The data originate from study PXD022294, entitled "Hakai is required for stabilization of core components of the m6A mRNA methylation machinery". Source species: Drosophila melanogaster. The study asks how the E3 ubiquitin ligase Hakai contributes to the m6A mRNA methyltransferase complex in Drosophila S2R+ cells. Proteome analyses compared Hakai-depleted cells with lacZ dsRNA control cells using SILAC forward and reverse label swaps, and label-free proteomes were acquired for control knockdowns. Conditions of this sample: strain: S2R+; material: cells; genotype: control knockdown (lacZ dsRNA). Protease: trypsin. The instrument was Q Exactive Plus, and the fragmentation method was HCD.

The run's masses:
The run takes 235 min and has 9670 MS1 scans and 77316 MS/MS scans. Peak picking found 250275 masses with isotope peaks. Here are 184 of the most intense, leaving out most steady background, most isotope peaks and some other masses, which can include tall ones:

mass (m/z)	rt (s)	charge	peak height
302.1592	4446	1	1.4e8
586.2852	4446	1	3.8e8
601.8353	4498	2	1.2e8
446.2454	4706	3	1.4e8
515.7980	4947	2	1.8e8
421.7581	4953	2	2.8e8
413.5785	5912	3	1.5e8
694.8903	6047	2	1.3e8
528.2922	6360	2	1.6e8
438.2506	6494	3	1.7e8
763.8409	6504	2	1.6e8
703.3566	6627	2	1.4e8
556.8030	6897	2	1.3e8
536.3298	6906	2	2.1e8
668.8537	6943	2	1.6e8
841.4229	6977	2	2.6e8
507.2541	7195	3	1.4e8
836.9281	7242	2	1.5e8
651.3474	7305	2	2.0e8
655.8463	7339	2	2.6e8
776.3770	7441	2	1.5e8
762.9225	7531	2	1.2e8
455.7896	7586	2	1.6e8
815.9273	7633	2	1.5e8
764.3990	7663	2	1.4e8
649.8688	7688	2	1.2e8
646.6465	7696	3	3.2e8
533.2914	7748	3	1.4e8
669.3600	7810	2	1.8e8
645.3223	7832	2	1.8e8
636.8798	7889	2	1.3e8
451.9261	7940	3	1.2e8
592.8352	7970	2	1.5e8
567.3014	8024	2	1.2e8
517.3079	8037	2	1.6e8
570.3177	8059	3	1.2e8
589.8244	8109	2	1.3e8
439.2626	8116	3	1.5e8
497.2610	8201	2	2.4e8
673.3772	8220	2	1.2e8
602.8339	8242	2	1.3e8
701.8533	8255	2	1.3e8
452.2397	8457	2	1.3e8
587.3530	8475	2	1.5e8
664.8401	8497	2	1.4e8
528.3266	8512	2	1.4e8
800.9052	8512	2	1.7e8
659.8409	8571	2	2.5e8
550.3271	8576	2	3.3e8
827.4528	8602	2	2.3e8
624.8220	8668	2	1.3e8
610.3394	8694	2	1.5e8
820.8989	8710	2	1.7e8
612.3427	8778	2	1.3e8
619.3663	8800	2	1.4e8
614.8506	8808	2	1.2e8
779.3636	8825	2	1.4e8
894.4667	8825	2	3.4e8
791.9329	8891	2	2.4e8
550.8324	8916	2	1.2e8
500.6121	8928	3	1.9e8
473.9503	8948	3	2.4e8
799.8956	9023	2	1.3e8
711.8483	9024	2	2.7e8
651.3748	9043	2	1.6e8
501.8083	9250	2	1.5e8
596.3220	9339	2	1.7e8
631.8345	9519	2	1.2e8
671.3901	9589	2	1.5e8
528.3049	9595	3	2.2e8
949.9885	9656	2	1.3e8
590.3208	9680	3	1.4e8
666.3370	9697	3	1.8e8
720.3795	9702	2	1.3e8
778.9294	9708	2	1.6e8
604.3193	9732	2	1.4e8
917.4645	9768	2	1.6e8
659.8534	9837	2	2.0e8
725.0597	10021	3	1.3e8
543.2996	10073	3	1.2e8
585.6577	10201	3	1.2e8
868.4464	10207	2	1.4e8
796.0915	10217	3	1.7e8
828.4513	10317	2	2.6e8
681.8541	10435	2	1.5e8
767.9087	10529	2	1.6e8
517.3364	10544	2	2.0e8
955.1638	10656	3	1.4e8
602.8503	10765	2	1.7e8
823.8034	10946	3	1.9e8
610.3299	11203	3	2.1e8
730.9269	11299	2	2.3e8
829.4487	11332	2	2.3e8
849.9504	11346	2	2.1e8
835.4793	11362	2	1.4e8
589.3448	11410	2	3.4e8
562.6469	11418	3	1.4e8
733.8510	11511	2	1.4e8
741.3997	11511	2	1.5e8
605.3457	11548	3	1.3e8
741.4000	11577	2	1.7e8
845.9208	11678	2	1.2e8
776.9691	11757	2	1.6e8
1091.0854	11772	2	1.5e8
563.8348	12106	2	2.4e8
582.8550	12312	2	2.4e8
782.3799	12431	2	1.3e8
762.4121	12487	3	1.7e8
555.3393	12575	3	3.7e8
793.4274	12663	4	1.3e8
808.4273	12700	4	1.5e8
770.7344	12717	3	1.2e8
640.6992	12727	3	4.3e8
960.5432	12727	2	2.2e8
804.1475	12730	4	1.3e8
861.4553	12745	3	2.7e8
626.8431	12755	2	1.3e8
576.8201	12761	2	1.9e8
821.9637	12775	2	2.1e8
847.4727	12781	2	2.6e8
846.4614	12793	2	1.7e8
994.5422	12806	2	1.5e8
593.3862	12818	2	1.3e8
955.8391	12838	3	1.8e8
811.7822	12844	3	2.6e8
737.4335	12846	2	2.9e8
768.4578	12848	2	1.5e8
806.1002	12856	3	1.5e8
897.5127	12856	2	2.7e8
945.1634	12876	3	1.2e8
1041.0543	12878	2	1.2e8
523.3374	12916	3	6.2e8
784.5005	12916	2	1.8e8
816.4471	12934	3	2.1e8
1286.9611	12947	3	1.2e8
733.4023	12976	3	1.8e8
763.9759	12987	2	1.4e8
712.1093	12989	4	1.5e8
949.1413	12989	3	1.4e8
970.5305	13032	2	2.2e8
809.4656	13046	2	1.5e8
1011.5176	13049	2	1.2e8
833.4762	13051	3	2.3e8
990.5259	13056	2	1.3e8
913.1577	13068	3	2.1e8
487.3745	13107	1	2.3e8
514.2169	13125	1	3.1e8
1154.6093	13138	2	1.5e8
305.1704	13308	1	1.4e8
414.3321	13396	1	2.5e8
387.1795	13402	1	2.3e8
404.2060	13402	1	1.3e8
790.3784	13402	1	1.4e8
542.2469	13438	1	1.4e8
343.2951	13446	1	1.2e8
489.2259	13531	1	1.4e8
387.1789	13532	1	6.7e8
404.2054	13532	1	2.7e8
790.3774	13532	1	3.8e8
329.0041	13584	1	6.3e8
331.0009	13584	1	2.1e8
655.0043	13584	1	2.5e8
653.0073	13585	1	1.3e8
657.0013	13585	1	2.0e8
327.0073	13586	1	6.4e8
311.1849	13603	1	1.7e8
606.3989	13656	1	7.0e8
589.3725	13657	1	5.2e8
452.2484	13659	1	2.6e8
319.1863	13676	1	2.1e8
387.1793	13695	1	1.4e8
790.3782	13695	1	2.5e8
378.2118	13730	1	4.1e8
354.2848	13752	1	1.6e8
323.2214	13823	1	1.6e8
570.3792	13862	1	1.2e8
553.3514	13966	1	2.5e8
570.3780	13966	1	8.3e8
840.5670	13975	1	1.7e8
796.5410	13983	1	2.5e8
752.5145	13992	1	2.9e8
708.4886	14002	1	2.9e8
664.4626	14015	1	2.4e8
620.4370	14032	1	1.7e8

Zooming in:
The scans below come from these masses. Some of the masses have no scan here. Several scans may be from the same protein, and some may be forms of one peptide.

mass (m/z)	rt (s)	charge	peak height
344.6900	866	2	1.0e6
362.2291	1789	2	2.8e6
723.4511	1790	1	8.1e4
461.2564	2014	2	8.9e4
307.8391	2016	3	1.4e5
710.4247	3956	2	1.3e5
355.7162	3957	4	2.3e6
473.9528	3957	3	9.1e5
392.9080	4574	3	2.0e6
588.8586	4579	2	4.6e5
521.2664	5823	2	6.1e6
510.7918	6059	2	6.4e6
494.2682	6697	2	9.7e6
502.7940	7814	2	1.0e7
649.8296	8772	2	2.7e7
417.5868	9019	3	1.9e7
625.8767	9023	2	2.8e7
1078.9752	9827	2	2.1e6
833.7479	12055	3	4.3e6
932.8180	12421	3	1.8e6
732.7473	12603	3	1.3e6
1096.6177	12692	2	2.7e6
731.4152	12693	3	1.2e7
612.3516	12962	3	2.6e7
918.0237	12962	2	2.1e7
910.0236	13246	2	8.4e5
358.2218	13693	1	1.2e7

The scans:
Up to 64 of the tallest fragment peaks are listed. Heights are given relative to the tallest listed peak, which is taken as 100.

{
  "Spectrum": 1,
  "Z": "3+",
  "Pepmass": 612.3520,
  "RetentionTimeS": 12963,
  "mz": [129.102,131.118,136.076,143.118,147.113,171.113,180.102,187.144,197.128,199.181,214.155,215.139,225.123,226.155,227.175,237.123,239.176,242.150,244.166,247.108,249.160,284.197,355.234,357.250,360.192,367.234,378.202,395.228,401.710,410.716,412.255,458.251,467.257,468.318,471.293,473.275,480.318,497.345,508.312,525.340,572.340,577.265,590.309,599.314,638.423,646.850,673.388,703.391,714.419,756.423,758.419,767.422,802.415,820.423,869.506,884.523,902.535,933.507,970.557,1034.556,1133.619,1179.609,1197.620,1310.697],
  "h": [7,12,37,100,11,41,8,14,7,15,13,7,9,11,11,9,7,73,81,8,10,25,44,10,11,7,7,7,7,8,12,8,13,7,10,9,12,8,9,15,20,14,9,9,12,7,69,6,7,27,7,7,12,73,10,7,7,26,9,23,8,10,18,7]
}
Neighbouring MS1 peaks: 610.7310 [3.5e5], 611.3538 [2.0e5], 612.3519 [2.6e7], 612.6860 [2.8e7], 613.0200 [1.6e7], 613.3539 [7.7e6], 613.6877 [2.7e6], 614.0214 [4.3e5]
Interpretation: GILQLLYTLM[Oxidation]TTNLPK, secure
From: Nuclear pore complex protein Nup205 (Nup205, Q8IQV9)
Ion assignments: {"147.11": "y1", "244.17": "y2", "357.25": "y3", "471.29": "y4", "572.34": "y5", "673.39": "y6", "820.42": "y7", "410.72": "y7++", "933.51": "y8", "467.26": "y8++", "1034.56": "y9", "1197.62": "y10", "599.31": "y10++", "1310.70": "y11", "171.11": "b2", "284.20": "b3", "412.26": "b4", "525.34": "b5", "638.42": "b6", "902.54": "b8", "129.10": "y1-H2O", "226.16": "y2-H2O", "756.42": "y7-CH4SO", "802.42": "y7-H2O", "401.71": "y7-H2O++", "869.51": "y8-CH4SO", "458.25": "y8-H2O++", "970.56": "y9-CH4SO", "1133.62": "y10-CH4SO", "1179.61": "y10-H2O", "590.31": "y10-H2O++", "646.85": "y11-H2O++", "703.39": "y12-H2O++", "767.42": "y13-H2O++", "395.23": "b4-NH3", "508.31": "b5-NH3", "884.52": "b8-H2O", "143.12": "a2", "497.35": "a5", "187.14": "int TL-CO", "197.13": "int TL-H2O", "199.18": "int IL-CO", "214.16": "int LQ-CO", "215.14": "int TL", "227.18": "int IL", "242.15": "int LQ", "355.23": "int ILQ", "360.19": "int LYT-H2O", "378.20": "int LYT", "468.32": "int ILQL", "136.08": "Imm-Y"}

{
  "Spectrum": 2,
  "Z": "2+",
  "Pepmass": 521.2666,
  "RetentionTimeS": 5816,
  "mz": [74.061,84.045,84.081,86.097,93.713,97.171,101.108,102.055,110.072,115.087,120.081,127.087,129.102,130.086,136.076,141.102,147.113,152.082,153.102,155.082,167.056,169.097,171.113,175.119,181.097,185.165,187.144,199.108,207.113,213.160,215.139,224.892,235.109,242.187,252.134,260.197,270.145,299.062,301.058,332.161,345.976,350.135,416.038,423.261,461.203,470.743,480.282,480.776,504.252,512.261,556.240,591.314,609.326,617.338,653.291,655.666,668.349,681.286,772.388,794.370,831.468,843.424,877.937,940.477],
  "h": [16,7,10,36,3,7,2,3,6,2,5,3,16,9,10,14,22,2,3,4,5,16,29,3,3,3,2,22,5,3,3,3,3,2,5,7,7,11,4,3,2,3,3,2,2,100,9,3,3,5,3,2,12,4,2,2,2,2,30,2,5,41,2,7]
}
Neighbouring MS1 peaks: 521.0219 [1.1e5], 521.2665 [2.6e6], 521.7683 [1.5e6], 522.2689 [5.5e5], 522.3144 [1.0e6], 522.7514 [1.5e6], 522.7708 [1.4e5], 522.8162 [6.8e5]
Interpretation: TPAYEGYLK, secure
From: Nuclear pore complex protein Nup205 (Nup205, Q8IQV9)
Ion assignments: {"147.11": "y1", "260.20": "y2", "423.26": "y3", "480.28": "y4", "609.33": "y5", "772.39": "y6", "843.42": "y7", "940.48": "y8", "470.74": "y8++", "199.11": "b2", "270.15": "b3", "129.10": "y1-H2O", "130.09": "y1-NH3", "242.19": "y2-H2O", "591.31": "y5-H2O", "181.10": "b2-H2O", "252.13": "b3-H2O", "74.06": "a1", "171.11": "a2", "512.26": "precursor-H2O++", "141.10": "int PA-CO", "169.10": "int PA", "207.11": "int AY-CO", "235.11": "int AY", "332.16": "int PAY", "350.14": "int YEG", "461.20": "int PAYE", "681.29": "int PAYEGY", "84.05": "Imm-E-H2O", "84.08": "Imm-K-NH3", "86.10": "Imm-L/I", "101.11": "Imm-K", "102.06": "Imm-E", "136.08": "Imm-Y"}

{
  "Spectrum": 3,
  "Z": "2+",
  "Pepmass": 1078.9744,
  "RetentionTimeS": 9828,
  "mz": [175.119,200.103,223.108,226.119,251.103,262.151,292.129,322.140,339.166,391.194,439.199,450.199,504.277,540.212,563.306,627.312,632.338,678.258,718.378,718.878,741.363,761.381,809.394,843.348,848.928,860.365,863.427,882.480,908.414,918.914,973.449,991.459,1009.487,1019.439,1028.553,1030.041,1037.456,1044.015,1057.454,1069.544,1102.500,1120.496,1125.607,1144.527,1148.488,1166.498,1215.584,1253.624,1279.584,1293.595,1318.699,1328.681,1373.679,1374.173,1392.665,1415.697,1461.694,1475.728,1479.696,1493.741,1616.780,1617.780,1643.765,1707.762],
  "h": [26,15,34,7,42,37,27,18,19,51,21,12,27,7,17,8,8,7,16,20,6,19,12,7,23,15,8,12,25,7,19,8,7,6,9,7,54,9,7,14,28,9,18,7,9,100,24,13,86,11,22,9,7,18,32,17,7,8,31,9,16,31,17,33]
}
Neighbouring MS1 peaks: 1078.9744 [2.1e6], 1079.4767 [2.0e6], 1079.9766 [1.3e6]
Interpretation: SYAQC[Nethylmaleimide]SLLEEM[Oxidation]EQIESR, secure
From: Nuclear pore complex protein Nup205 (Nup205, Q8IQV9)
Ion assignments: {"175.12": "y1", "262.15": "y2", "391.19": "y3", "504.28": "y4", "632.34": "y5", "761.38": "y6", "908.41": "y7", "1037.46": "y8", "1166.50": "y9", "1279.58": "y10", "1392.67": "y11", "1479.70": "y12", "1707.76": "y13", "251.10": "b2", "322.14": "b3", "450.20": "b4", "678.26": "b5", "991.46": "b8", "1120.50": "b9", "1019.44": "y8-H2O", "1102.50": "y9-CH4SO", "1148.49": "y9-H2O", "1215.58": "y10-CH4SO", "1415.70": "y12-CH4SO", "1461.69": "y12-H2O", "1643.77": "y13-CH4SO", "860.37": "b7-H2O", "973.45": "b8-H2O", "223.11": "a2", "200.10": "int AQ"}

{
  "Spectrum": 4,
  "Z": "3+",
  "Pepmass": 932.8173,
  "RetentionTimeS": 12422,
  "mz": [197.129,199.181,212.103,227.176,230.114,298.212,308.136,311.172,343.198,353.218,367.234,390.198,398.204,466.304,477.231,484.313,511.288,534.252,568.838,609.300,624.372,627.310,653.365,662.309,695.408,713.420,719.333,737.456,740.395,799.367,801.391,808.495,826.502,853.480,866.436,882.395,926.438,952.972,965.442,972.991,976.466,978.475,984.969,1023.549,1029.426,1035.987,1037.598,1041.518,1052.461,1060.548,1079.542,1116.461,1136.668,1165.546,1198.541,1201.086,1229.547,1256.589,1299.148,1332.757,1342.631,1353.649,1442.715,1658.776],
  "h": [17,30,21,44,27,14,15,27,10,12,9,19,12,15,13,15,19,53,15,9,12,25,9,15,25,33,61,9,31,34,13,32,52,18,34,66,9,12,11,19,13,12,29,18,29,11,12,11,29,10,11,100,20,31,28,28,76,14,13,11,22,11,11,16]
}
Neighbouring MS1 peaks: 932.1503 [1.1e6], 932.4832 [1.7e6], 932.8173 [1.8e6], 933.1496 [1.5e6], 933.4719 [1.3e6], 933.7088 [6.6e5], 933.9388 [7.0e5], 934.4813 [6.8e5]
Interpretation: ILASVTQLPNVSTQILSM[Oxidation]YGQGSNEK isolated at M+2, secure
From: Nuclear pore complex protein Nup205 (Nup205, Q8IQV9)
Ion assignments: {"390.20": "y3", "477.23": "y4", "534.25": "y5", "662.31": "y6", "719.33": "y7", "882.40": "y8", "1029.43": "y9", "1116.46": "y10", "1229.55": "y11", "1342.63": "y12", "1658.78": "y15", "984.97": "y18++", "1041.52": "y19++", "227.18": "b2", "298.21": "b3", "484.31": "b5", "713.42": "b7", "826.50": "b8", "1037.60": "b10", "1136.67": "b11", "230.11": "y4-H2O++", "1052.46": "y10-CH4SO", "1165.55": "y11-CH4SO", "952.97": "y18-CH4SO++", "976.47": "y18-NH3++", "367.23": "b4-H2O", "466.30": "b5-H2O", "695.41": "b7-H2O", "808.50": "b8-H2O", "199.18": "a2", "212.10": "int PN", "311.17": "int PNV", "343.20": "int TQL", "398.20": "int PNVS", "627.31": "int PNVSTQ"}

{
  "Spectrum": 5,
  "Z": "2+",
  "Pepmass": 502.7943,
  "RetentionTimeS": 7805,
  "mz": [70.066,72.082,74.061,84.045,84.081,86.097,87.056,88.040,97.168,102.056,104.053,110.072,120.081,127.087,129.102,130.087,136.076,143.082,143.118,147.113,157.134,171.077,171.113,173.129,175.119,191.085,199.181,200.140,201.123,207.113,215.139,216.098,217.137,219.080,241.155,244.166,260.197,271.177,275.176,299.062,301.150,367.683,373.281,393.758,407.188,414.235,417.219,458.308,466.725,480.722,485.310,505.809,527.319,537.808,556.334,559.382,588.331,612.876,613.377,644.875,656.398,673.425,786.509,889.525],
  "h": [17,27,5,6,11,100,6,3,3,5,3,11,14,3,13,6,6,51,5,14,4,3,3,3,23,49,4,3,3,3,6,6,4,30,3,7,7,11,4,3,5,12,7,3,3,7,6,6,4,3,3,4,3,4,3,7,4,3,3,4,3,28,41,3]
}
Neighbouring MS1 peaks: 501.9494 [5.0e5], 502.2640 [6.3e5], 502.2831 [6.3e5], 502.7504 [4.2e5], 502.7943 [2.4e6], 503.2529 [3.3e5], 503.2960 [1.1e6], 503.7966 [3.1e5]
Interpretation: SMINSVLLK, secure
From: Nuclear pore complex protein Nup205 (Nup205, Q8IQV9)
Ion assignments: {"147.11": "y1", "260.20": "y2", "373.28": "y3", "559.38": "y5", "673.43": "y6", "786.51": "y7", "393.76": "y7++", "219.08": "b2", "129.10": "y1-H2O", "130.09": "y1-NH3", "656.40": "y6-NH3", "191.09": "a2", "301.15": "int NSV", "414.24": "int INSV", "72.08": "Imm-V", "84.08": "Imm-K-NH3", "86.10": "Imm-L/I", "87.06": "Imm-N", "104.05": "Imm-M"}

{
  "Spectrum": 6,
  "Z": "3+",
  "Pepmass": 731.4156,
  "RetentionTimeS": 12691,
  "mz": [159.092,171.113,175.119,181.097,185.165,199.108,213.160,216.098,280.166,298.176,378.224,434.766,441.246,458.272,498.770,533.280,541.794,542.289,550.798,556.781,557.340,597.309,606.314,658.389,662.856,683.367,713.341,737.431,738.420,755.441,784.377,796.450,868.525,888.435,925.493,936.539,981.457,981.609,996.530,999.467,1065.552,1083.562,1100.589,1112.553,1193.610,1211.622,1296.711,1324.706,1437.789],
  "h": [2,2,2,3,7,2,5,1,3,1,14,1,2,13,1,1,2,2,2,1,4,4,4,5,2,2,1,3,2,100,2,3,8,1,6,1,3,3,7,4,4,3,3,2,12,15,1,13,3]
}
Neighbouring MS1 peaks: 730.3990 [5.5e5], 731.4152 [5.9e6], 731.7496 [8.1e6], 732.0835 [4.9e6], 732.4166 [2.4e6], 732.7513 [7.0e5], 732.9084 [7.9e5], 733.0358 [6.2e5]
Interpretation: VIWFHLEASQIIPTVPVSR, secure
From: Nuclear pore complex protein Nup205 (Nup205, Q8IQV9)
Ion assignments: {"175.12": "y1", "458.27": "y4", "557.34": "y5", "658.39": "y6", "755.44": "y7", "378.22": "y7++", "868.53": "y8", "434.77": "y8++", "981.61": "y9", "213.16": "b2", "683.37": "b5", "796.45": "b6", "925.49": "b7", "996.53": "b8", "498.77": "b8++", "1083.56": "b9", "542.29": "b9++", "1211.62": "b10", "606.31": "b10++", "1324.71": "b11", "662.86": "b11++", "1437.79": "b12", "441.25": "y4-NH3", "737.43": "y7-H2O", "738.42": "y7-NH3", "1065.55": "b9-H2O", "533.28": "b9-H2O++", "1193.61": "b10-H2O", "597.31": "b10-H2O++", "185.17": "a2", "1296.71": "a11", "171.11": "int PT-CO", "181.10": "int PT-H2O", "199.11": "int PT", "216.10": "int SQ", "280.17": "int PTV-H2O", "298.18": "int PTV", "159.09": "Imm-W"}

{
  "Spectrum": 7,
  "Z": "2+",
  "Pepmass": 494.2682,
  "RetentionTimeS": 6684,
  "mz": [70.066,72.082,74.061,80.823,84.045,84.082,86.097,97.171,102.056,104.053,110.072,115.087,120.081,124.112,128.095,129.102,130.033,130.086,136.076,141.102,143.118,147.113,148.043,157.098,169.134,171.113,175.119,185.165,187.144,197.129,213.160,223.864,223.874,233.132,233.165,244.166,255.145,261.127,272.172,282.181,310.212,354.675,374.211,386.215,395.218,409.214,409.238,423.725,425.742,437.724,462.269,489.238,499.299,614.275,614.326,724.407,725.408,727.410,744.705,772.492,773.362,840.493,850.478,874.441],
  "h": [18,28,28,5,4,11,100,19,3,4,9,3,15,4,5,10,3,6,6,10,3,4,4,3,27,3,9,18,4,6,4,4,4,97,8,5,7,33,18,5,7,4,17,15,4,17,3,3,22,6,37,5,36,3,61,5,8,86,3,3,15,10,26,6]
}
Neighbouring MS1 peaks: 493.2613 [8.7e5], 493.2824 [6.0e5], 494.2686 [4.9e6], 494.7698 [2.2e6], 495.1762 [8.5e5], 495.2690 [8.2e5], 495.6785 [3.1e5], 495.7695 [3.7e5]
Interpretation: M[Oxidation]LLDLNPR, secure
From: Nuclear pore complex protein Nup205 (Nup205, Q8IQV9)
Ion assignments: {"175.12": "y1", "272.17": "y2", "386.22": "y3", "499.30": "y4", "614.33": "y5", "727.41": "y6", "840.49": "y7", "261.13": "b2", "374.21": "b3", "489.24": "b4", "255.15": "y2-NH3", "197.13": "b2-CH4SO", "310.21": "b3-CH4SO", "233.13": "a2", "462.27": "precursor-CH4SO++", "70.07": "Imm-P", "86.10": "Imm-L/I", "104.05": "Imm-M"}

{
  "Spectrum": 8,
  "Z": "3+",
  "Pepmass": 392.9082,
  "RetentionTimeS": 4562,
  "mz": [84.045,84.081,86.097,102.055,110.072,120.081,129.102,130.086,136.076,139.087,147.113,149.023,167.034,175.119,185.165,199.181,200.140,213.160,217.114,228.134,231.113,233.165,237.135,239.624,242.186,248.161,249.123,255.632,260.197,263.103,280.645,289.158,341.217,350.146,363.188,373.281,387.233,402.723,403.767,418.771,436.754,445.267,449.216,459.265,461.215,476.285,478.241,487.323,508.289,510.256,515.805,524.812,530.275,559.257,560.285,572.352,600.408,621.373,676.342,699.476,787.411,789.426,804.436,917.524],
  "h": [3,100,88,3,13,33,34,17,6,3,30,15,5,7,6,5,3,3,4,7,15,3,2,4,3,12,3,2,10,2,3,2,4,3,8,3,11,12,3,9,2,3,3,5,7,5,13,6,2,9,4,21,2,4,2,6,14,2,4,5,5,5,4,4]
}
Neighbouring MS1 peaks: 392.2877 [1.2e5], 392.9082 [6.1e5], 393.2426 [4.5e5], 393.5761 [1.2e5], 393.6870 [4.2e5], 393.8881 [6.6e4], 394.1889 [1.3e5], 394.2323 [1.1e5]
Interpretation: KPDHVLNIIK, secure
From: Nuclear pore complex protein Nup205 (Nup205, Q8IQV9)
Ion assignments: {"147.11": "y1", "260.20": "y2", "373.28": "y3", "487.32": "y4", "600.41": "y5", "699.48": "y6", "418.77": "y7++", "476.29": "y8++", "524.81": "y9++", "478.24": "b4", "239.62": "b4++", "289.16": "b5++", "804.44": "b7", "402.72": "b7++", "917.52": "b8", "459.27": "b8++", "515.81": "b9++", "129.10": "y1-H2O", "130.09": "y1-NH3", "242.19": "y2-H2O", "461.22": "b4-NH3", "231.11": "b4-NH3++", "560.29": "b5-NH3", "280.65": "b5-NH3++", "787.41": "b7-NH3", "387.23": "precursor-NH3+++", "185.17": "int VL-CO", "200.14": "int LN-CO", "213.16": "int VL", "228.13": "int LN", "237.14": "int HV", "341.22": "int LNI", "350.15": "int PDH", "449.22": "int PDHV", "676.34": "int PDHVLN", "84.08": "Imm-K-NH3", "86.10": "Imm-L/I", "110.07": "Imm-H"}

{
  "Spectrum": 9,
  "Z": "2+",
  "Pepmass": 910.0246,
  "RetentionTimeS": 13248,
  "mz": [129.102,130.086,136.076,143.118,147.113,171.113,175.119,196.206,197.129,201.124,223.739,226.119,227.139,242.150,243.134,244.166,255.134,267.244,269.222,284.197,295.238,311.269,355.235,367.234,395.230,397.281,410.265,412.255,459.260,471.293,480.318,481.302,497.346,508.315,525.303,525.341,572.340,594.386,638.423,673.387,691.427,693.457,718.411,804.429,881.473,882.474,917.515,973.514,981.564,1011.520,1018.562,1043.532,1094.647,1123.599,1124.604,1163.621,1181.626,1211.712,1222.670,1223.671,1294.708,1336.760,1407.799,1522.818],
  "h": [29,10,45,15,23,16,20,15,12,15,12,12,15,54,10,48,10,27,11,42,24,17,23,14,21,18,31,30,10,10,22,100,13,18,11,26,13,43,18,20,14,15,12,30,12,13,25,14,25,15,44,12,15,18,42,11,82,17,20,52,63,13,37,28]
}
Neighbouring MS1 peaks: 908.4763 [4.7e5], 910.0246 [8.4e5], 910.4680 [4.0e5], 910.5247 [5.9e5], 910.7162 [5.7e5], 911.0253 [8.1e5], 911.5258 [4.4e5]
Compared with scan 1, this peptide measures about 16.00 Da lighter. Shared peaks include scan 1's b4, b5, b6, y1, y2, y4, y5 and y6. Shifted by that mass, divided by the ion's charge: that scan's y7 to 804.43, y8 to 917.52, y8++ to 459.26, y9 to 1018.56, y10 to 1181.63.
Interpretation: GILQLLYTLMTTNLPK, secure
From: Nuclear pore complex protein Nup205 (Nup205, Q8IQV9)
Ion assignments: {"147.11": "y1", "244.17": "y2", "471.29": "y4", "572.34": "y5", "673.39": "y6", "804.43": "y7", "917.52": "y8", "459.26": "y8++", "1018.56": "y9", "1181.63": "y10", "1294.71": "y11", "1407.80": "y12", "171.11": "b2", "284.20": "b3", "412.26": "b4", "525.34": "b5", "638.42": "b6", "129.10": "y1-H2O", "130.09": "y1-NH3", "227.14": "y2-NH3", "1163.62": "y10-H2O", "395.23": "b4-NH3", "508.32": "b5-NH3", "143.12": "a2", "497.35": "a5", "242.15": "int LQ", "355.24": "int ILQ", "136.08": "Imm-Y"}

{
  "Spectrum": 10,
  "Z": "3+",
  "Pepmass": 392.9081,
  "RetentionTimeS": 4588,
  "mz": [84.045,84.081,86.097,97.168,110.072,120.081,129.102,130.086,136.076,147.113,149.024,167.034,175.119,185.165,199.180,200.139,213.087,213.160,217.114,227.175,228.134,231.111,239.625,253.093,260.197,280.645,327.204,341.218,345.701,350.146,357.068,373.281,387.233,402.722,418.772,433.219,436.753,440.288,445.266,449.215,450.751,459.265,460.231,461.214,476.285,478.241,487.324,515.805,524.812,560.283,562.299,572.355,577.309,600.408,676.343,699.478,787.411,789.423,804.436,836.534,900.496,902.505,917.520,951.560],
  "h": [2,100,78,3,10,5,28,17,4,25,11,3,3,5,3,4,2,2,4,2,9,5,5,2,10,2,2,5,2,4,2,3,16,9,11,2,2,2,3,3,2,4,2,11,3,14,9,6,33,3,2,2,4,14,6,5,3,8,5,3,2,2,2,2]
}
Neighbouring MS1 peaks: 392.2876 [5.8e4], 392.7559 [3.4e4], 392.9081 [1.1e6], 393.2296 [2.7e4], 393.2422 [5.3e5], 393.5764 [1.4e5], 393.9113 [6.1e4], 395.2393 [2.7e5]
Same precursor as scan 8 and at about the same time. Recurring here: that scan's y2, y3, y4, y5, y6, y7++, y8++ and y9++.
Interpretation: KPDHVLNIIK, secure
From: Nuclear pore complex protein Nup205 (Nup205, Q8IQV9)
Ion assignments: {"147.11": "y1", "260.20": "y2", "373.28": "y3", "487.32": "y4", "600.41": "y5", "699.48": "y6", "836.53": "y7", "418.77": "y7++", "951.56": "y8", "476.29": "y8++", "524.81": "y9++", "478.24": "b4", "239.63": "b4++", "577.31": "b5", "345.70": "b6++", "804.44": "b7", "402.72": "b7++", "917.52": "b8", "459.27": "b8++", "515.81": "b9++", "129.10": "y1-H2O", "130.09": "y1-NH3", "460.23": "b4-H2O", "461.21": "b4-NH3", "231.11": "b4-NH3++", "560.28": "b5-NH3", "280.65": "b5-NH3++", "787.41": "b7-NH3", "900.50": "b8-NH3", "450.75": "b8-NH3++", "387.23": "precursor-NH3+++", "185.17": "int VL-CO", "199.18": "int II-CO", "200.14": "int LN-CO", "213.09": "int PD", "213.16": "int VL", "227.18": "int II", "228.13": "int LN", "253.09": "int DH", "327.20": "int VLN", "341.22": "int LNI", "350.15": "int PDH", "440.29": "int VLNI", "449.22": "int PDHV", "562.30": "int PDHVL", "676.34": "int PDHVLN", "84.08": "Imm-K-NH3", "86.10": "Imm-L/I", "110.07": "Imm-H"}

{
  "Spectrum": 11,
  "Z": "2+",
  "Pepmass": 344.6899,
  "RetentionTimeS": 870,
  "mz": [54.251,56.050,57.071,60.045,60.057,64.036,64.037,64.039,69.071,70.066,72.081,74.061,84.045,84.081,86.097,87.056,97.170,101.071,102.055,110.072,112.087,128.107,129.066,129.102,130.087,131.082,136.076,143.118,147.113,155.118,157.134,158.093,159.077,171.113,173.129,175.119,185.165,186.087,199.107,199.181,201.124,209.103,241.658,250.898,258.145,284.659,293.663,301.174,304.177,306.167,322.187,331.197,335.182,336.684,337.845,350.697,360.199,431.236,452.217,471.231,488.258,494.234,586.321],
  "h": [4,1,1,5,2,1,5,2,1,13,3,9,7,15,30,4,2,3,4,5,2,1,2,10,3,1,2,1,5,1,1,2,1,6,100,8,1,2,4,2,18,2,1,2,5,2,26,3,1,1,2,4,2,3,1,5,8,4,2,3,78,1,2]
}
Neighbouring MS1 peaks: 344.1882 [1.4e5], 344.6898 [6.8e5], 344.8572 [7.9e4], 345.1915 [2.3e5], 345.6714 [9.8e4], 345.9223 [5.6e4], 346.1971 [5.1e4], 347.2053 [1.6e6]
Interpretation: SLGAGQR, favoured
From: Nuclear pore complex protein Nup205 (Nup205, Q8IQV9), if the peptide is right
Ion assignments: {"175.12": "y1", "360.20": "y3", "431.24": "y4", "488.26": "y5", "301.17": "y6++", "201.12": "b2", "258.15": "b3", "158.09": "y1-NH3", "471.23": "y5-NH3", "60.05": "a1", "173.13": "a2", "129.07": "int GA", "143.12": "int LG-CO", "171.11": "int LG", "186.09": "int GQ", "84.05": "Imm-Q-NH3", "86.10": "Imm-L/I", "101.07": "Imm-Q", "112.09": "Imm-R-NH3"}

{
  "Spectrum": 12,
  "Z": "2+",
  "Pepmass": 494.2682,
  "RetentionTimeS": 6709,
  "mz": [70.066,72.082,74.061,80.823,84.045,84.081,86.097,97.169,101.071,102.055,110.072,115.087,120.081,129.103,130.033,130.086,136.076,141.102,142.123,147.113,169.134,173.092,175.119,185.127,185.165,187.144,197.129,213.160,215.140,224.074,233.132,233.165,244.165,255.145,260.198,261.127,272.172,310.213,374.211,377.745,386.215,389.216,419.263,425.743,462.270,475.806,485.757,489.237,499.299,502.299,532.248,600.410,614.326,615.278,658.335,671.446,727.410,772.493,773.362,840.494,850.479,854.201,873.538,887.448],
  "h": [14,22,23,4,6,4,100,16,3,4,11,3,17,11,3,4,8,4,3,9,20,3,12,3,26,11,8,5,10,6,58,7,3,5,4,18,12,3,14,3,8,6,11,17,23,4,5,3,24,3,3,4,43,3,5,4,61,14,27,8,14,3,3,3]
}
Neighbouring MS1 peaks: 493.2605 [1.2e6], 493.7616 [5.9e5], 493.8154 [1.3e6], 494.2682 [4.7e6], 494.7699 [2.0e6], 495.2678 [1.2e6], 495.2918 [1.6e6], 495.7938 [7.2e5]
The same precursor as scan 7 and at about the same time. Shared peaks include scan 7's b4, y1, y2, y3, y4, y5, y6 and y7.
Interpretation: M[Oxidation]LLDLNPR, secure
From: Nuclear pore complex protein Nup205 (Nup205, Q8IQV9)
Ion assignments: {"175.12": "y1", "272.17": "y2", "386.22": "y3", "499.30": "y4", "614.33": "y5", "727.41": "y6", "840.49": "y7", "261.13": "b2", "374.21": "b3", "489.24": "b4", "255.15": "y2-NH3", "197.13": "b2-CH4SO", "310.21": "b3-CH4SO", "233.13": "a2", "462.27": "precursor-CH4SO++", "485.76": "precursor-NH3++", "70.07": "Imm-P", "86.10": "Imm-L/I"}

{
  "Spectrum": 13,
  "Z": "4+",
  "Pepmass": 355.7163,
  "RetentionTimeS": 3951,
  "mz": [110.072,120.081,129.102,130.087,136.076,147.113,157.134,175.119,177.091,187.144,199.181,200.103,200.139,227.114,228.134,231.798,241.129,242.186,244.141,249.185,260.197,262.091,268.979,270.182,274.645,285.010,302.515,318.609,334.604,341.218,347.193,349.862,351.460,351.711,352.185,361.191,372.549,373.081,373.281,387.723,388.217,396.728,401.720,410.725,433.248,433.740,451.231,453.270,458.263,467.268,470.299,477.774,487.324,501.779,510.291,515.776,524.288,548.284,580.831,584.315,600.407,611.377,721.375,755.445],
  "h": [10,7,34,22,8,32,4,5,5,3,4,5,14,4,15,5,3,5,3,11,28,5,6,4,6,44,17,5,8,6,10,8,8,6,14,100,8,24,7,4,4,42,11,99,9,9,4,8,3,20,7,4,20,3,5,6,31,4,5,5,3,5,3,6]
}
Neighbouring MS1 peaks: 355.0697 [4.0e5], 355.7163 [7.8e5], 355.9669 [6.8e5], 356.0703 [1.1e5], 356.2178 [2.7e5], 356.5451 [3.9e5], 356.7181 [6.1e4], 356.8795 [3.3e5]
Compared with scan 8, this peptide measures about 243.13 Da heavier. The peaks in common include that scan's y1, y2, y3, y4 and y5. Shifted by that mass, divided by the ion's charge: scan 8's b4 to 721.38 (b6 here), b4++ to 361.19 (b6++ here), b5++ to 410.73 (b7++ here), b7++ to 524.29 (b9++ here), b8++ to 580.83 (b10++ here).
Interpretation: SRKPDHVLNIIK, secure
From: Nuclear pore complex protein Nup205 (Nup205, Q8IQV9)
Ion assignments: {"147.11": "y1", "260.20": "y2", "373.28": "y3", "187.14": "y3++", "487.32": "y4", "600.41": "y5", "244.14": "b2", "584.32": "b5", "721.38": "b6", "361.19": "b6++", "241.13": "b6+++", "410.73": "b7++", "467.27": "b8++", "524.29": "b9++", "349.86": "b9+++", "580.83": "b10++", "129.10": "y1-H2O", "130.09": "y1-NH3", "242.19": "y2-H2O", "470.30": "y4-NH3", "227.11": "b2-NH3", "352.19": "b6-H2O++", "401.72": "b7-H2O++", "458.26": "b8-H2O++", "515.78": "b9-NH3++", "351.46": "precursor-NH3++++", "200.14": "int LN-CO", "228.13": "int LN", "341.22": "int LNI", "110.07": "Imm-H", "351.71": "precursor-NH3++++ isotope"}

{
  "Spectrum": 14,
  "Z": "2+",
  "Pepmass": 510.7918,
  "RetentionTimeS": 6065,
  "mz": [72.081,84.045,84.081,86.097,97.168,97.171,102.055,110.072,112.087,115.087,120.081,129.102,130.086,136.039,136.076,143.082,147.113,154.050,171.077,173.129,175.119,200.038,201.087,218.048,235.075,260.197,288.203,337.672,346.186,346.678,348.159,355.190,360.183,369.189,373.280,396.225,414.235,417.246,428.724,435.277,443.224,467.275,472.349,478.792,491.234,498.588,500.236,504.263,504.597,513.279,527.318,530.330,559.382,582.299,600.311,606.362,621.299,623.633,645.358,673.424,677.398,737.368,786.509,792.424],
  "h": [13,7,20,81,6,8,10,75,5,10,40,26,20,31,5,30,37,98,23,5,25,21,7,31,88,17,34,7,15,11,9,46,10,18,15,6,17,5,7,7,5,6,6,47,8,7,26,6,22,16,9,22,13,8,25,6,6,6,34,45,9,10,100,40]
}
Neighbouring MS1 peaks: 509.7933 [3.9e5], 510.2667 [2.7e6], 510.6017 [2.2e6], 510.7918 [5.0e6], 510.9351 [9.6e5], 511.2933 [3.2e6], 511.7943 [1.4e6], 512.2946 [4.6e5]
Compared with scan 5, this peptide measures about 16.00 Da heavier. Shared peaks include that scan's y1, y2, y3, y5, y6 and y7. Shifted by that mass: scan 5's b2 to 235.08.
Interpretation: SM[Oxidation]INSVLLK, secure
From: Nuclear pore complex protein Nup205 (Nup205, Q8IQV9)
Ion assignments: {"147.11": "y1", "260.20": "y2", "373.28": "y3", "472.35": "y4", "559.38": "y5", "673.42": "y6", "786.51": "y7", "467.28": "y8++", "235.08": "b2", "348.16": "b3", "129.10": "y1-H2O", "130.09": "y1-NH3", "435.28": "y8-CH4SO++", "171.08": "b2-CH4SO", "478.79": "precursor-CH4SO++", "414.24": "int INSV", "72.08": "Imm-V", "84.08": "Imm-K-NH3", "86.10": "Imm-L/I"}

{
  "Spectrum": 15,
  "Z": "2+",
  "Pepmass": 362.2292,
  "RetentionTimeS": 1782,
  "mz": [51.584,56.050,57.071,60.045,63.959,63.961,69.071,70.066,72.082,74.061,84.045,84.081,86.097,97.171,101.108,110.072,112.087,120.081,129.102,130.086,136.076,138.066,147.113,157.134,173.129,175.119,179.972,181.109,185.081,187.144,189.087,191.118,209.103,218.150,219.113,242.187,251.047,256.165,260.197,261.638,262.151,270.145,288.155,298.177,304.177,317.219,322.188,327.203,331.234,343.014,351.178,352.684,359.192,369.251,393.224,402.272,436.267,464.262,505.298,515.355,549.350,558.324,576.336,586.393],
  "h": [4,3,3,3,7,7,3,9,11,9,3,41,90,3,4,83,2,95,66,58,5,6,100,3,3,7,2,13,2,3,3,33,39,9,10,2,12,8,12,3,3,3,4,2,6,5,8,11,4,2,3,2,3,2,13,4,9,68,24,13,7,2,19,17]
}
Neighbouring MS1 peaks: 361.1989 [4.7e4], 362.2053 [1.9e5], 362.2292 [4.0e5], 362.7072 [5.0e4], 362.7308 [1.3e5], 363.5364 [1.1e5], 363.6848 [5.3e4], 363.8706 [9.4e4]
Interpretation: HALAAIK, secure
From: Nuclear pore complex protein Nup205 (Nup205, Q8IQV9)
Ion assignments: {"147.11": "y1", "260.20": "y2", "331.23": "y3", "402.27": "y4", "515.36": "y5", "586.39": "y6", "209.10": "b2", "322.19": "b3", "393.22": "b4", "464.26": "b5", "129.10": "y1-H2O", "130.09": "y1-NH3", "242.19": "y2-H2O", "304.18": "b3-H2O", "181.11": "a2", "436.27": "a5", "256.17": "int ALA", "327.20": "int ALAA", "369.25": "int LAAI", "84.08": "Imm-K-NH3", "86.10": "Imm-L/I", "101.11": "Imm-K", "110.07": "Imm-H"}

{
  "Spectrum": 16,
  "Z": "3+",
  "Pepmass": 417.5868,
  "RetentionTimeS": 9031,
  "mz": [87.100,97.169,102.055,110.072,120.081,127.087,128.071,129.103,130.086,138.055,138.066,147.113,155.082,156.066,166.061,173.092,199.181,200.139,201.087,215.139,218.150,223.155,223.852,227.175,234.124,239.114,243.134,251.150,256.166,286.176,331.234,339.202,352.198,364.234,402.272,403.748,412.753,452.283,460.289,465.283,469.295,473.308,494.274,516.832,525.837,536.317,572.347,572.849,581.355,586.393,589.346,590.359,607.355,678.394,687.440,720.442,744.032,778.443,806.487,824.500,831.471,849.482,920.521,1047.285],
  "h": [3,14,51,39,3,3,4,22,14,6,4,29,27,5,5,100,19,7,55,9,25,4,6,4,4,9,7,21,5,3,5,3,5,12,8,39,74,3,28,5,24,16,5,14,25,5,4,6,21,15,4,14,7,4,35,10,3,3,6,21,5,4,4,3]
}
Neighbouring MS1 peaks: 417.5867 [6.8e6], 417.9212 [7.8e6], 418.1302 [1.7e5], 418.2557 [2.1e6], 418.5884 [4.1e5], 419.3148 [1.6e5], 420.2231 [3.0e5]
Interpretation: AEILHTLAALAK, secure
From: Nuclear pore complex protein Nup205 (Nup205, Q8IQV9)
Ion assignments: {"147.11": "y1", "218.15": "y2", "331.23": "y3", "402.27": "y4", "473.31": "y5", "586.39": "y6", "687.44": "y7", "824.50": "y8", "412.75": "y8++", "469.30": "y9++", "525.84": "y10++", "590.36": "y11++", "201.09": "b2", "778.44": "b7", "849.48": "b8", "920.52": "b9", "129.10": "y1-H2O", "130.09": "y1-NH3", "200.14": "y2-H2O", "806.49": "y8-H2O", "403.75": "y8-H2O++", "460.29": "y9-H2O++", "516.83": "y10-H2O++", "581.36": "y11-H2O++", "831.47": "b8-H2O", "173.09": "a2", "286.18": "a3", "199.18": "int IL-CO", "215.14": "int TL", "223.16": "int LH-CO", "227.18": "int IL", "239.11": "int HT", "243.13": "int EI", "251.15": "int LH", "256.17": "int LAA", "352.20": "int LHT", "364.23": "int ILH", "465.28": "int ILHT", "102.06": "Imm-E", "110.07": "Imm-H"}

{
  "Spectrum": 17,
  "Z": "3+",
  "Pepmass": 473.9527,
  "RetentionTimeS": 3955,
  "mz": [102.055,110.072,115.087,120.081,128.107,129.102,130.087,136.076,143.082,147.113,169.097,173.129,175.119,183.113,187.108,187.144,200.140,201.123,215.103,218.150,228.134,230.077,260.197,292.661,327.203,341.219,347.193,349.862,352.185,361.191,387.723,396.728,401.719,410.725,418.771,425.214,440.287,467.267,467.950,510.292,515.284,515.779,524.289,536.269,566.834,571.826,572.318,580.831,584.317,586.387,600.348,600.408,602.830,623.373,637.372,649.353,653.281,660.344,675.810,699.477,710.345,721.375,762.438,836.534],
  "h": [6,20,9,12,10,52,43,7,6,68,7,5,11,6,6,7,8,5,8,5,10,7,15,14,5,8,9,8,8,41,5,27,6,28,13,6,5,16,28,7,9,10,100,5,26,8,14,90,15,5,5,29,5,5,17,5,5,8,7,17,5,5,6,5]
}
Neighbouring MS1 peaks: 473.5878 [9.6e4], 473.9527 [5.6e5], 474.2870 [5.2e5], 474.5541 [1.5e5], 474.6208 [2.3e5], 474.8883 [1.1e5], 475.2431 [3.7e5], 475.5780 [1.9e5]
The same neutral mass as scan 13, at another charge and at about the same time. The peaks in common include that scan's b7++, b8++, b9++, b10++, y1, y2, y3++ and y5.
Interpretation: SRKPDHVLNIIK, secure
From: Nuclear pore complex protein Nup205 (Nup205, Q8IQV9)
Ion assignments: {"147.11": "y1", "260.20": "y2", "187.14": "y3++", "600.41": "y5", "699.48": "y6", "836.53": "y7", "418.77": "y7++", "584.32": "b5", "292.66": "b5++", "721.38": "b6", "361.19": "b6++", "410.73": "b7++", "467.27": "b8++", "524.29": "b9++", "580.83": "b10++", "637.37": "b11++", "129.10": "y1-H2O", "130.09": "y1-NH3", "352.19": "b6-H2O++", "401.72": "b7-H2O++", "515.28": "b9-H2O++", "515.78": "b9-NH3++", "571.83": "b10-H2O++", "572.32": "b10-NH3++", "467.95": "precursor-H2O+++", "200.14": "int LN-CO", "228.13": "int LN", "327.20": "int VLN", "341.22": "int LNI", "440.29": "int VLNI", "110.07": "Imm-H"}

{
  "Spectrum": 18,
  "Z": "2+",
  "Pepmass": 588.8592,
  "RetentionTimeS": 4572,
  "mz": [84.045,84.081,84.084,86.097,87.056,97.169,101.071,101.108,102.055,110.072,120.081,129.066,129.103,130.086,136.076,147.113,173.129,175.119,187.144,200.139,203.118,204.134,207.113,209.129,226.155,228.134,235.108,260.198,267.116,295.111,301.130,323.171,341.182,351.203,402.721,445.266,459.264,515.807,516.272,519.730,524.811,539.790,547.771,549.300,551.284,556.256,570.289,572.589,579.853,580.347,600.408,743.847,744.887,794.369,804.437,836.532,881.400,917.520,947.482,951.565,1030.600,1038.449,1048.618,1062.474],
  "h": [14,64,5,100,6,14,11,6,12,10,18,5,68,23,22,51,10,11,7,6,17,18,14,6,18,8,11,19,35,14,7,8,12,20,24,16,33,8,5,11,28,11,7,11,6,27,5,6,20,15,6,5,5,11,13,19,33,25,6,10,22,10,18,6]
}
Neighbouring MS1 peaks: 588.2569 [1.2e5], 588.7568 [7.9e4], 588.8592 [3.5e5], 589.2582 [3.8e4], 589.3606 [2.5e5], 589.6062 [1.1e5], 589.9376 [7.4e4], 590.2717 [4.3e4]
Same neutral mass as scan 8, at another charge and at about the same time. Recurring here: scan 8's b7++, b8, b8++, b9++, y1, y2, y5 and y9++.
Interpretation: KPDHVLNIIK, secure
From: Nuclear pore complex protein Nup205 (Nup205, Q8IQV9)
Ion assignments: {"147.11": "y1", "260.20": "y2", "600.41": "y5", "836.53": "y7", "951.57": "y8", "1048.62": "y9", "524.81": "y9++", "226.16": "b2", "341.18": "b3", "804.44": "b7", "402.72": "b7++", "917.52": "b8", "459.26": "b8++", "1030.60": "b9", "515.81": "b9++", "129.10": "y1-H2O", "130.09": "y1-NH3", "209.13": "b2-NH3", "323.17": "b3-H2O", "101.11": "a1", "579.85": "precursor-H2O++", "580.35": "precursor-NH3++", "200.14": "int LN-CO", "228.13": "int LN", "84.08": "Imm-K-NH3", "86.10": "Imm-L/I", "87.06": "Imm-N", "110.07": "Imm-H"}

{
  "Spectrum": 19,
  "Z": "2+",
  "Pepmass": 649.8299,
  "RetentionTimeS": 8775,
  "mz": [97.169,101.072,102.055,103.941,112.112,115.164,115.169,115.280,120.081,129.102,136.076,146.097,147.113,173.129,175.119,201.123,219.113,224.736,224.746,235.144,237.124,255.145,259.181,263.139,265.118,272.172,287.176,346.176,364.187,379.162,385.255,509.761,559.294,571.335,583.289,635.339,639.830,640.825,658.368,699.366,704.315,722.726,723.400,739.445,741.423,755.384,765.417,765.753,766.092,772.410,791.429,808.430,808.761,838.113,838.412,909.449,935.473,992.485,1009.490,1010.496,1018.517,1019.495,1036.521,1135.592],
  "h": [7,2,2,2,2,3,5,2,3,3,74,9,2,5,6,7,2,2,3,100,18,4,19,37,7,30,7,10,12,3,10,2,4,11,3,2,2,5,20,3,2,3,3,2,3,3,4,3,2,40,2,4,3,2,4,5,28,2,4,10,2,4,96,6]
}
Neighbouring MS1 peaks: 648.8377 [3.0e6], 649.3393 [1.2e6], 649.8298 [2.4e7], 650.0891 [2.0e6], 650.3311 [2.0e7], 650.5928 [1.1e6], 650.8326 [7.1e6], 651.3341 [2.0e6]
Interpretation: YVTYNSWLPR, secure
From: Nuclear pore complex protein Nup205 (Nup205, Q8IQV9)
Ion assignments: {"175.12": "y1", "272.17": "y2", "385.26": "y3", "571.34": "y4", "658.37": "y5", "772.41": "y6", "935.47": "y7", "1036.52": "y8", "1135.59": "y9", "263.14": "b2", "364.19": "b3", "255.15": "y2-NH3", "755.38": "y6-NH3", "1018.52": "y8-H2O", "1019.50": "y8-NH3", "509.76": "y8-H2O++", "559.29": "y9-H2O++", "346.18": "b3-H2O", "235.14": "a2", "640.83": "precursor-H2O++", "173.13": "int VT-CO", "201.12": "int VT", "237.12": "int TY-CO", "265.12": "int TY", "379.16": "int TYN", "136.08": "Imm-Y"}

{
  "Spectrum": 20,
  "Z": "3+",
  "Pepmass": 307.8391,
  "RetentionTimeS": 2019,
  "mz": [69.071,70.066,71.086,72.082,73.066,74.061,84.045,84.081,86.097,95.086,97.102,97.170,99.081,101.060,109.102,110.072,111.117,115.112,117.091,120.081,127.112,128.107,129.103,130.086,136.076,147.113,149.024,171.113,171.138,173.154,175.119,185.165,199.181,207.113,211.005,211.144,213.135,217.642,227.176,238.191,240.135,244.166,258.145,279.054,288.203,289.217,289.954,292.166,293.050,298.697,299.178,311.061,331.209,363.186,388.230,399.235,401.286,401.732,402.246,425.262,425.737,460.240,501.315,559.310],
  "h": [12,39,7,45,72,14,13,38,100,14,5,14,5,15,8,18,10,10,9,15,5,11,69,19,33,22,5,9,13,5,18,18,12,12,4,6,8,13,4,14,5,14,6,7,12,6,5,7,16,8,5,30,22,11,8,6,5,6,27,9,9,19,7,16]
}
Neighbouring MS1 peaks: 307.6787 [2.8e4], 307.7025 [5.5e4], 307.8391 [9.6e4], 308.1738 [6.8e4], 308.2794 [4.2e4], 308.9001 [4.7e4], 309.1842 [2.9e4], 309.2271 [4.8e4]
Interpretation: AYKVPSEK, secure
From: Nuclear pore complex protein Nup205 (Nup205, Q8IQV9)
Ion assignments: {"147.11": "y1", "74.06": "y1++", "363.19": "y3", "460.24": "y4", "559.31": "y5", "425.74": "y7++", "129.10": "y1-H2O", "130.09": "y1-NH3", "258.15": "y2-H2O", "207.11": "a2", "70.07": "Imm-P", "72.08": "Imm-V", "84.05": "Imm-E-H2O", "84.08": "Imm-K-NH3", "136.08": "Imm-Y"}

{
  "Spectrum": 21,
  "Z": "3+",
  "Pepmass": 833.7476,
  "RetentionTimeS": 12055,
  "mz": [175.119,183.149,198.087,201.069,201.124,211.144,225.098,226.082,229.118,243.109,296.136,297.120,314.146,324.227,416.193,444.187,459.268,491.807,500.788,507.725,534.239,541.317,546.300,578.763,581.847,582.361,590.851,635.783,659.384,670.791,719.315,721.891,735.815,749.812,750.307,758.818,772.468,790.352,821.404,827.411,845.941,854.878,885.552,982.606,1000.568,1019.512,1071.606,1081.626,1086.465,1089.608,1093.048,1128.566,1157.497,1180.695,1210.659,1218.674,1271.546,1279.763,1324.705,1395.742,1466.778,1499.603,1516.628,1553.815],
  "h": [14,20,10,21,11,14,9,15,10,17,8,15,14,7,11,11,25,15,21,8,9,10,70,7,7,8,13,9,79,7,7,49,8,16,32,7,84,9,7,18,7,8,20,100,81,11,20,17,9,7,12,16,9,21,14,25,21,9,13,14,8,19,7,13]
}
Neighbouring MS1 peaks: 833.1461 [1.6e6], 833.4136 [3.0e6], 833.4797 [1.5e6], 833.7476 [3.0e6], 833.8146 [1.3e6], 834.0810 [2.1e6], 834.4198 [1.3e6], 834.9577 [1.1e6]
Interpretation: QNAFFEAHSAANC[Nethylmaleimide]PILLSGLNR isolated at M+1, secure
From: Nuclear pore complex protein Nup205 (Nup205, Q8IQV9)
Ion assignments: {"175.12": "y1", "459.27": "y4", "546.30": "y5", "659.38": "y6", "772.47": "y7", "885.55": "y8", "982.61": "y9", "491.81": "y9++", "1210.66": "y10", "1324.71": "y11", "1395.74": "y12", "1466.78": "y13", "1553.82": "y14", "845.94": "y15++", "1019.51": "y18++", "1093.05": "y19++", "1128.57": "y20++", "243.11": "b2", "314.15": "b3", "1516.63": "b13", "758.82": "b13++", "225.10": "b2-H2O", "226.08": "b2-NH3", "296.14": "b3-H2O", "297.12": "b3-NH3", "444.19": "b4-NH3", "719.32": "b6-H2O", "790.35": "b7-H2O", "507.73": "b9-H2O++", "1086.47": "b10-NH3", "1157.50": "b11-NH3", "578.76": "b11-H2O++", "1271.55": "b12-NH3", "635.78": "b12-H2O++", "1499.60": "b13-NH3", "749.81": "b13-H2O++", "750.31": "b13-NH3++", "854.88": "b15-H2O++", "827.41": "precursor-H2O+++", "183.15": "int PI-CO", "201.12": "int LS", "211.14": "int PI", "324.23": "int PIL"}

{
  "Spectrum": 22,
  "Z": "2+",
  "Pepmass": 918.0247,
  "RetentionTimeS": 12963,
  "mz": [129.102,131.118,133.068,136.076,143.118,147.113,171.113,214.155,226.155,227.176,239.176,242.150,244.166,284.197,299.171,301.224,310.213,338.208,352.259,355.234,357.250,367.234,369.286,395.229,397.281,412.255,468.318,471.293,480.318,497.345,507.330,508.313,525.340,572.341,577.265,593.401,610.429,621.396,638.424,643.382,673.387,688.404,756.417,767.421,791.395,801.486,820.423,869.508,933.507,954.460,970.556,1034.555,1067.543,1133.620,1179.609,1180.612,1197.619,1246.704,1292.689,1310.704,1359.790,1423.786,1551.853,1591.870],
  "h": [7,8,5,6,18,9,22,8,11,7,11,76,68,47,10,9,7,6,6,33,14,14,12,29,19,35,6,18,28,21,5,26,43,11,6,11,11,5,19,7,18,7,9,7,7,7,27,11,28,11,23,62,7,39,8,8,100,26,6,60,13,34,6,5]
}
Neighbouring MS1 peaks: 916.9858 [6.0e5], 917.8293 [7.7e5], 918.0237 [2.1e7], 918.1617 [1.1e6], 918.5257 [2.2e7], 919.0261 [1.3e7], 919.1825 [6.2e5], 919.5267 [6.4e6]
Same neutral mass as scan 1, in a different charge state and at about the same time. Shared peaks include that scan's y4, y5, y6, y7, y8, y9, y10 and y11.
Interpretation: GILQLLYTLM[Oxidation]TTNLPK, secure
From: Nuclear pore complex protein Nup205 (Nup205, Q8IQV9)
Ion assignments: {"147.11": "y1", "244.17": "y2", "357.25": "y3", "471.29": "y4", "572.34": "y5", "673.39": "y6", "820.42": "y7", "933.51": "y8", "1034.56": "y9", "1197.62": "y10", "1310.70": "y11", "1423.79": "y12", "1551.85": "y13", "171.11": "b2", "284.20": "b3", "412.26": "b4", "525.34": "b5", "638.42": "b6", "801.49": "b7", "1591.87": "b14", "129.10": "y1-H2O", "226.16": "y2-H2O", "869.51": "y8-CH4SO", "970.56": "y9-CH4SO", "1133.62": "y10-CH4SO", "1179.61": "y10-H2O", "1246.70": "y11-CH4SO", "1292.69": "y11-H2O", "1359.79": "y12-CH4SO", "767.42": "y13-H2O++", "395.23": "b4-NH3", "507.33": "b5-H2O", "508.31": "b5-NH3", "621.40": "b6-NH3", "143.12": "a2", "497.35": "a5", "610.43": "a6", "214.16": "int LQ-CO", "227.18": "int IL", "242.15": "int LQ", "355.23": "int ILQ", "468.32": "int ILQL", "136.08": "Imm-Y", "1180.61": "y10-H2O isotope"}

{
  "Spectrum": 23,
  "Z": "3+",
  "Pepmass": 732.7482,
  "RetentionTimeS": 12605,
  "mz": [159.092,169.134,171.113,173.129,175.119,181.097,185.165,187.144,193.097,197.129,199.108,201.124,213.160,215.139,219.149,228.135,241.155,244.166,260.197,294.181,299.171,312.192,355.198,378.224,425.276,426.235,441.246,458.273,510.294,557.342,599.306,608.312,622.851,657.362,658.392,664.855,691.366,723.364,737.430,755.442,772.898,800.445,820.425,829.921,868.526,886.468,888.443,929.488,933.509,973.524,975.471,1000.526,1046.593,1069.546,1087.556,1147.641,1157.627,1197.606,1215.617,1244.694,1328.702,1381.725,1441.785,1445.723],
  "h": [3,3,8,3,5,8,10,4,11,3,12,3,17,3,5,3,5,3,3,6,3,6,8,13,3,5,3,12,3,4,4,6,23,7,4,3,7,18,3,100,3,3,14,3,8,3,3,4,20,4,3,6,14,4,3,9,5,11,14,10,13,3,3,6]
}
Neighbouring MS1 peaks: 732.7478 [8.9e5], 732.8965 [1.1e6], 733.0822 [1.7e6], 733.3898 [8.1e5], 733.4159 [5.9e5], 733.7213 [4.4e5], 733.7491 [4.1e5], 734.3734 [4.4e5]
Relative to scan 6, this peptide measures about 4.00 Da heavier. Shared peaks include scan 6's b2, y1, y4, y5, y6, y7, y7++ and y8. Moved by the same mass: that scan's b6 to 800.45, b7 to 929.49, b8 to 1000.53, b9 to 1087.56, b10 to 1215.62.
Interpretation: VIW[Trp->Kynurenin]FHLEASQIIPTVPVSR, probable
From: Nuclear pore complex protein Nup205 (Nup205, Q8IQV9)
Ion assignments: {"175.12": "y1", "458.27": "y4", "557.34": "y5", "658.39": "y6", "755.44": "y7", "378.22": "y7++", "868.53": "y8", "213.16": "b2", "800.45": "b6", "929.49": "b7", "1000.53": "b8", "1087.56": "b9", "1215.62": "b10", "608.31": "b10++", "1328.70": "b11", "664.86": "b11++", "1441.79": "b12", "441.25": "y4-NH3", "737.43": "y7-H2O", "1069.55": "b9-H2O", "1197.61": "b10-H2O", "599.31": "b10-H2O++", "185.17": "a2", "169.13": "int VP-CO", "171.11": "int PT-CO", "173.13": "int TV-CO", "181.10": "int PT-H2O", "197.13": "int VP", "199.11": "int PT", "201.12": "int TV", "294.18": "int IPT-H2O", "312.19": "int IPT", "425.28": "int IIPT", "159.09": "Imm-W"}

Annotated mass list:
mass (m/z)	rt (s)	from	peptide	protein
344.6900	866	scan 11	SLGAGQR (uncertain)	Nup205, if the peptide is right
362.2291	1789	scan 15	HALAAIK	Nup205
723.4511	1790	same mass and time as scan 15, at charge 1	HALAAIK	Nup205
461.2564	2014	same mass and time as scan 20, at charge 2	AYKVPSEK	Nup205
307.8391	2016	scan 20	AYKVPSEK	Nup205
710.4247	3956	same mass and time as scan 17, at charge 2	SRKPDHVLNIIK	Nup205
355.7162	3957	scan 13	SRKPDHVLNIIK	Nup205
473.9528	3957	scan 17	SRKPDHVLNIIK	Nup205
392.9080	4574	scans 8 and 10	KPDHVLNIIK	Nup205
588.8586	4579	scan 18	KPDHVLNIIK	Nup205
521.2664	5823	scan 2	TPAYEGYLK	Nup205
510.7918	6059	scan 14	SM[Oxidation]INSVLLK	Nup205
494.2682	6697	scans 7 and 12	M[Oxidation]LLDLNPR	Nup205
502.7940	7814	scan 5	SMINSVLLK	Nup205
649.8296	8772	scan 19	YVTYNSWLPR	Nup205
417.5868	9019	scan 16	AEILHTLAALAK	Nup205
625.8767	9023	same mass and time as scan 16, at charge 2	AEILHTLAALAK	Nup205
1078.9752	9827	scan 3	SYAQC[Nethylmaleimide]SLLEEM[Oxidation]EQIESR	Nup205
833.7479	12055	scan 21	QNAFFEAHSAANC[Nethylmaleimide]PILLSGLNR isolated at M+1	Nup205
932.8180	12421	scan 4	ILASVTQLPNVSTQILSM[Oxidation]YGQGSNEK isolated at M+2	Nup205
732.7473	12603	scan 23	VIW[Trp->Kynurenin]FHLEASQIIPTVPVSR	Nup205
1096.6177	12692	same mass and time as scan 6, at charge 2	VIWFHLEASQIIPTVPVSR	Nup205
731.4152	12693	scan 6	VIWFHLEASQIIPTVPVSR	Nup205
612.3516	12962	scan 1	GILQLLYTLM[Oxidation]TTNLPK	Nup205
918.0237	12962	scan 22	GILQLLYTLM[Oxidation]TTNLPK	Nup205
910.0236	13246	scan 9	GILQLLYTLMTTNLPK	Nup205
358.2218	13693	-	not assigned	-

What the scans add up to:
- Scans 1, 2, 3, 4, 5, 6, 7, 8, 9, 10, 12, 13, 14, 15, 16, 17, 18, 19, 20, 21, 22 and 23: 14 peptides of Nuclear pore complex protein Nup205 (Nup205, Q8IQV9). These scans cover residues 653-664, 671-706, 715-730, 738-755, 760-767 and 861-945 of its 2090 residues. Scan 11 may belong here too.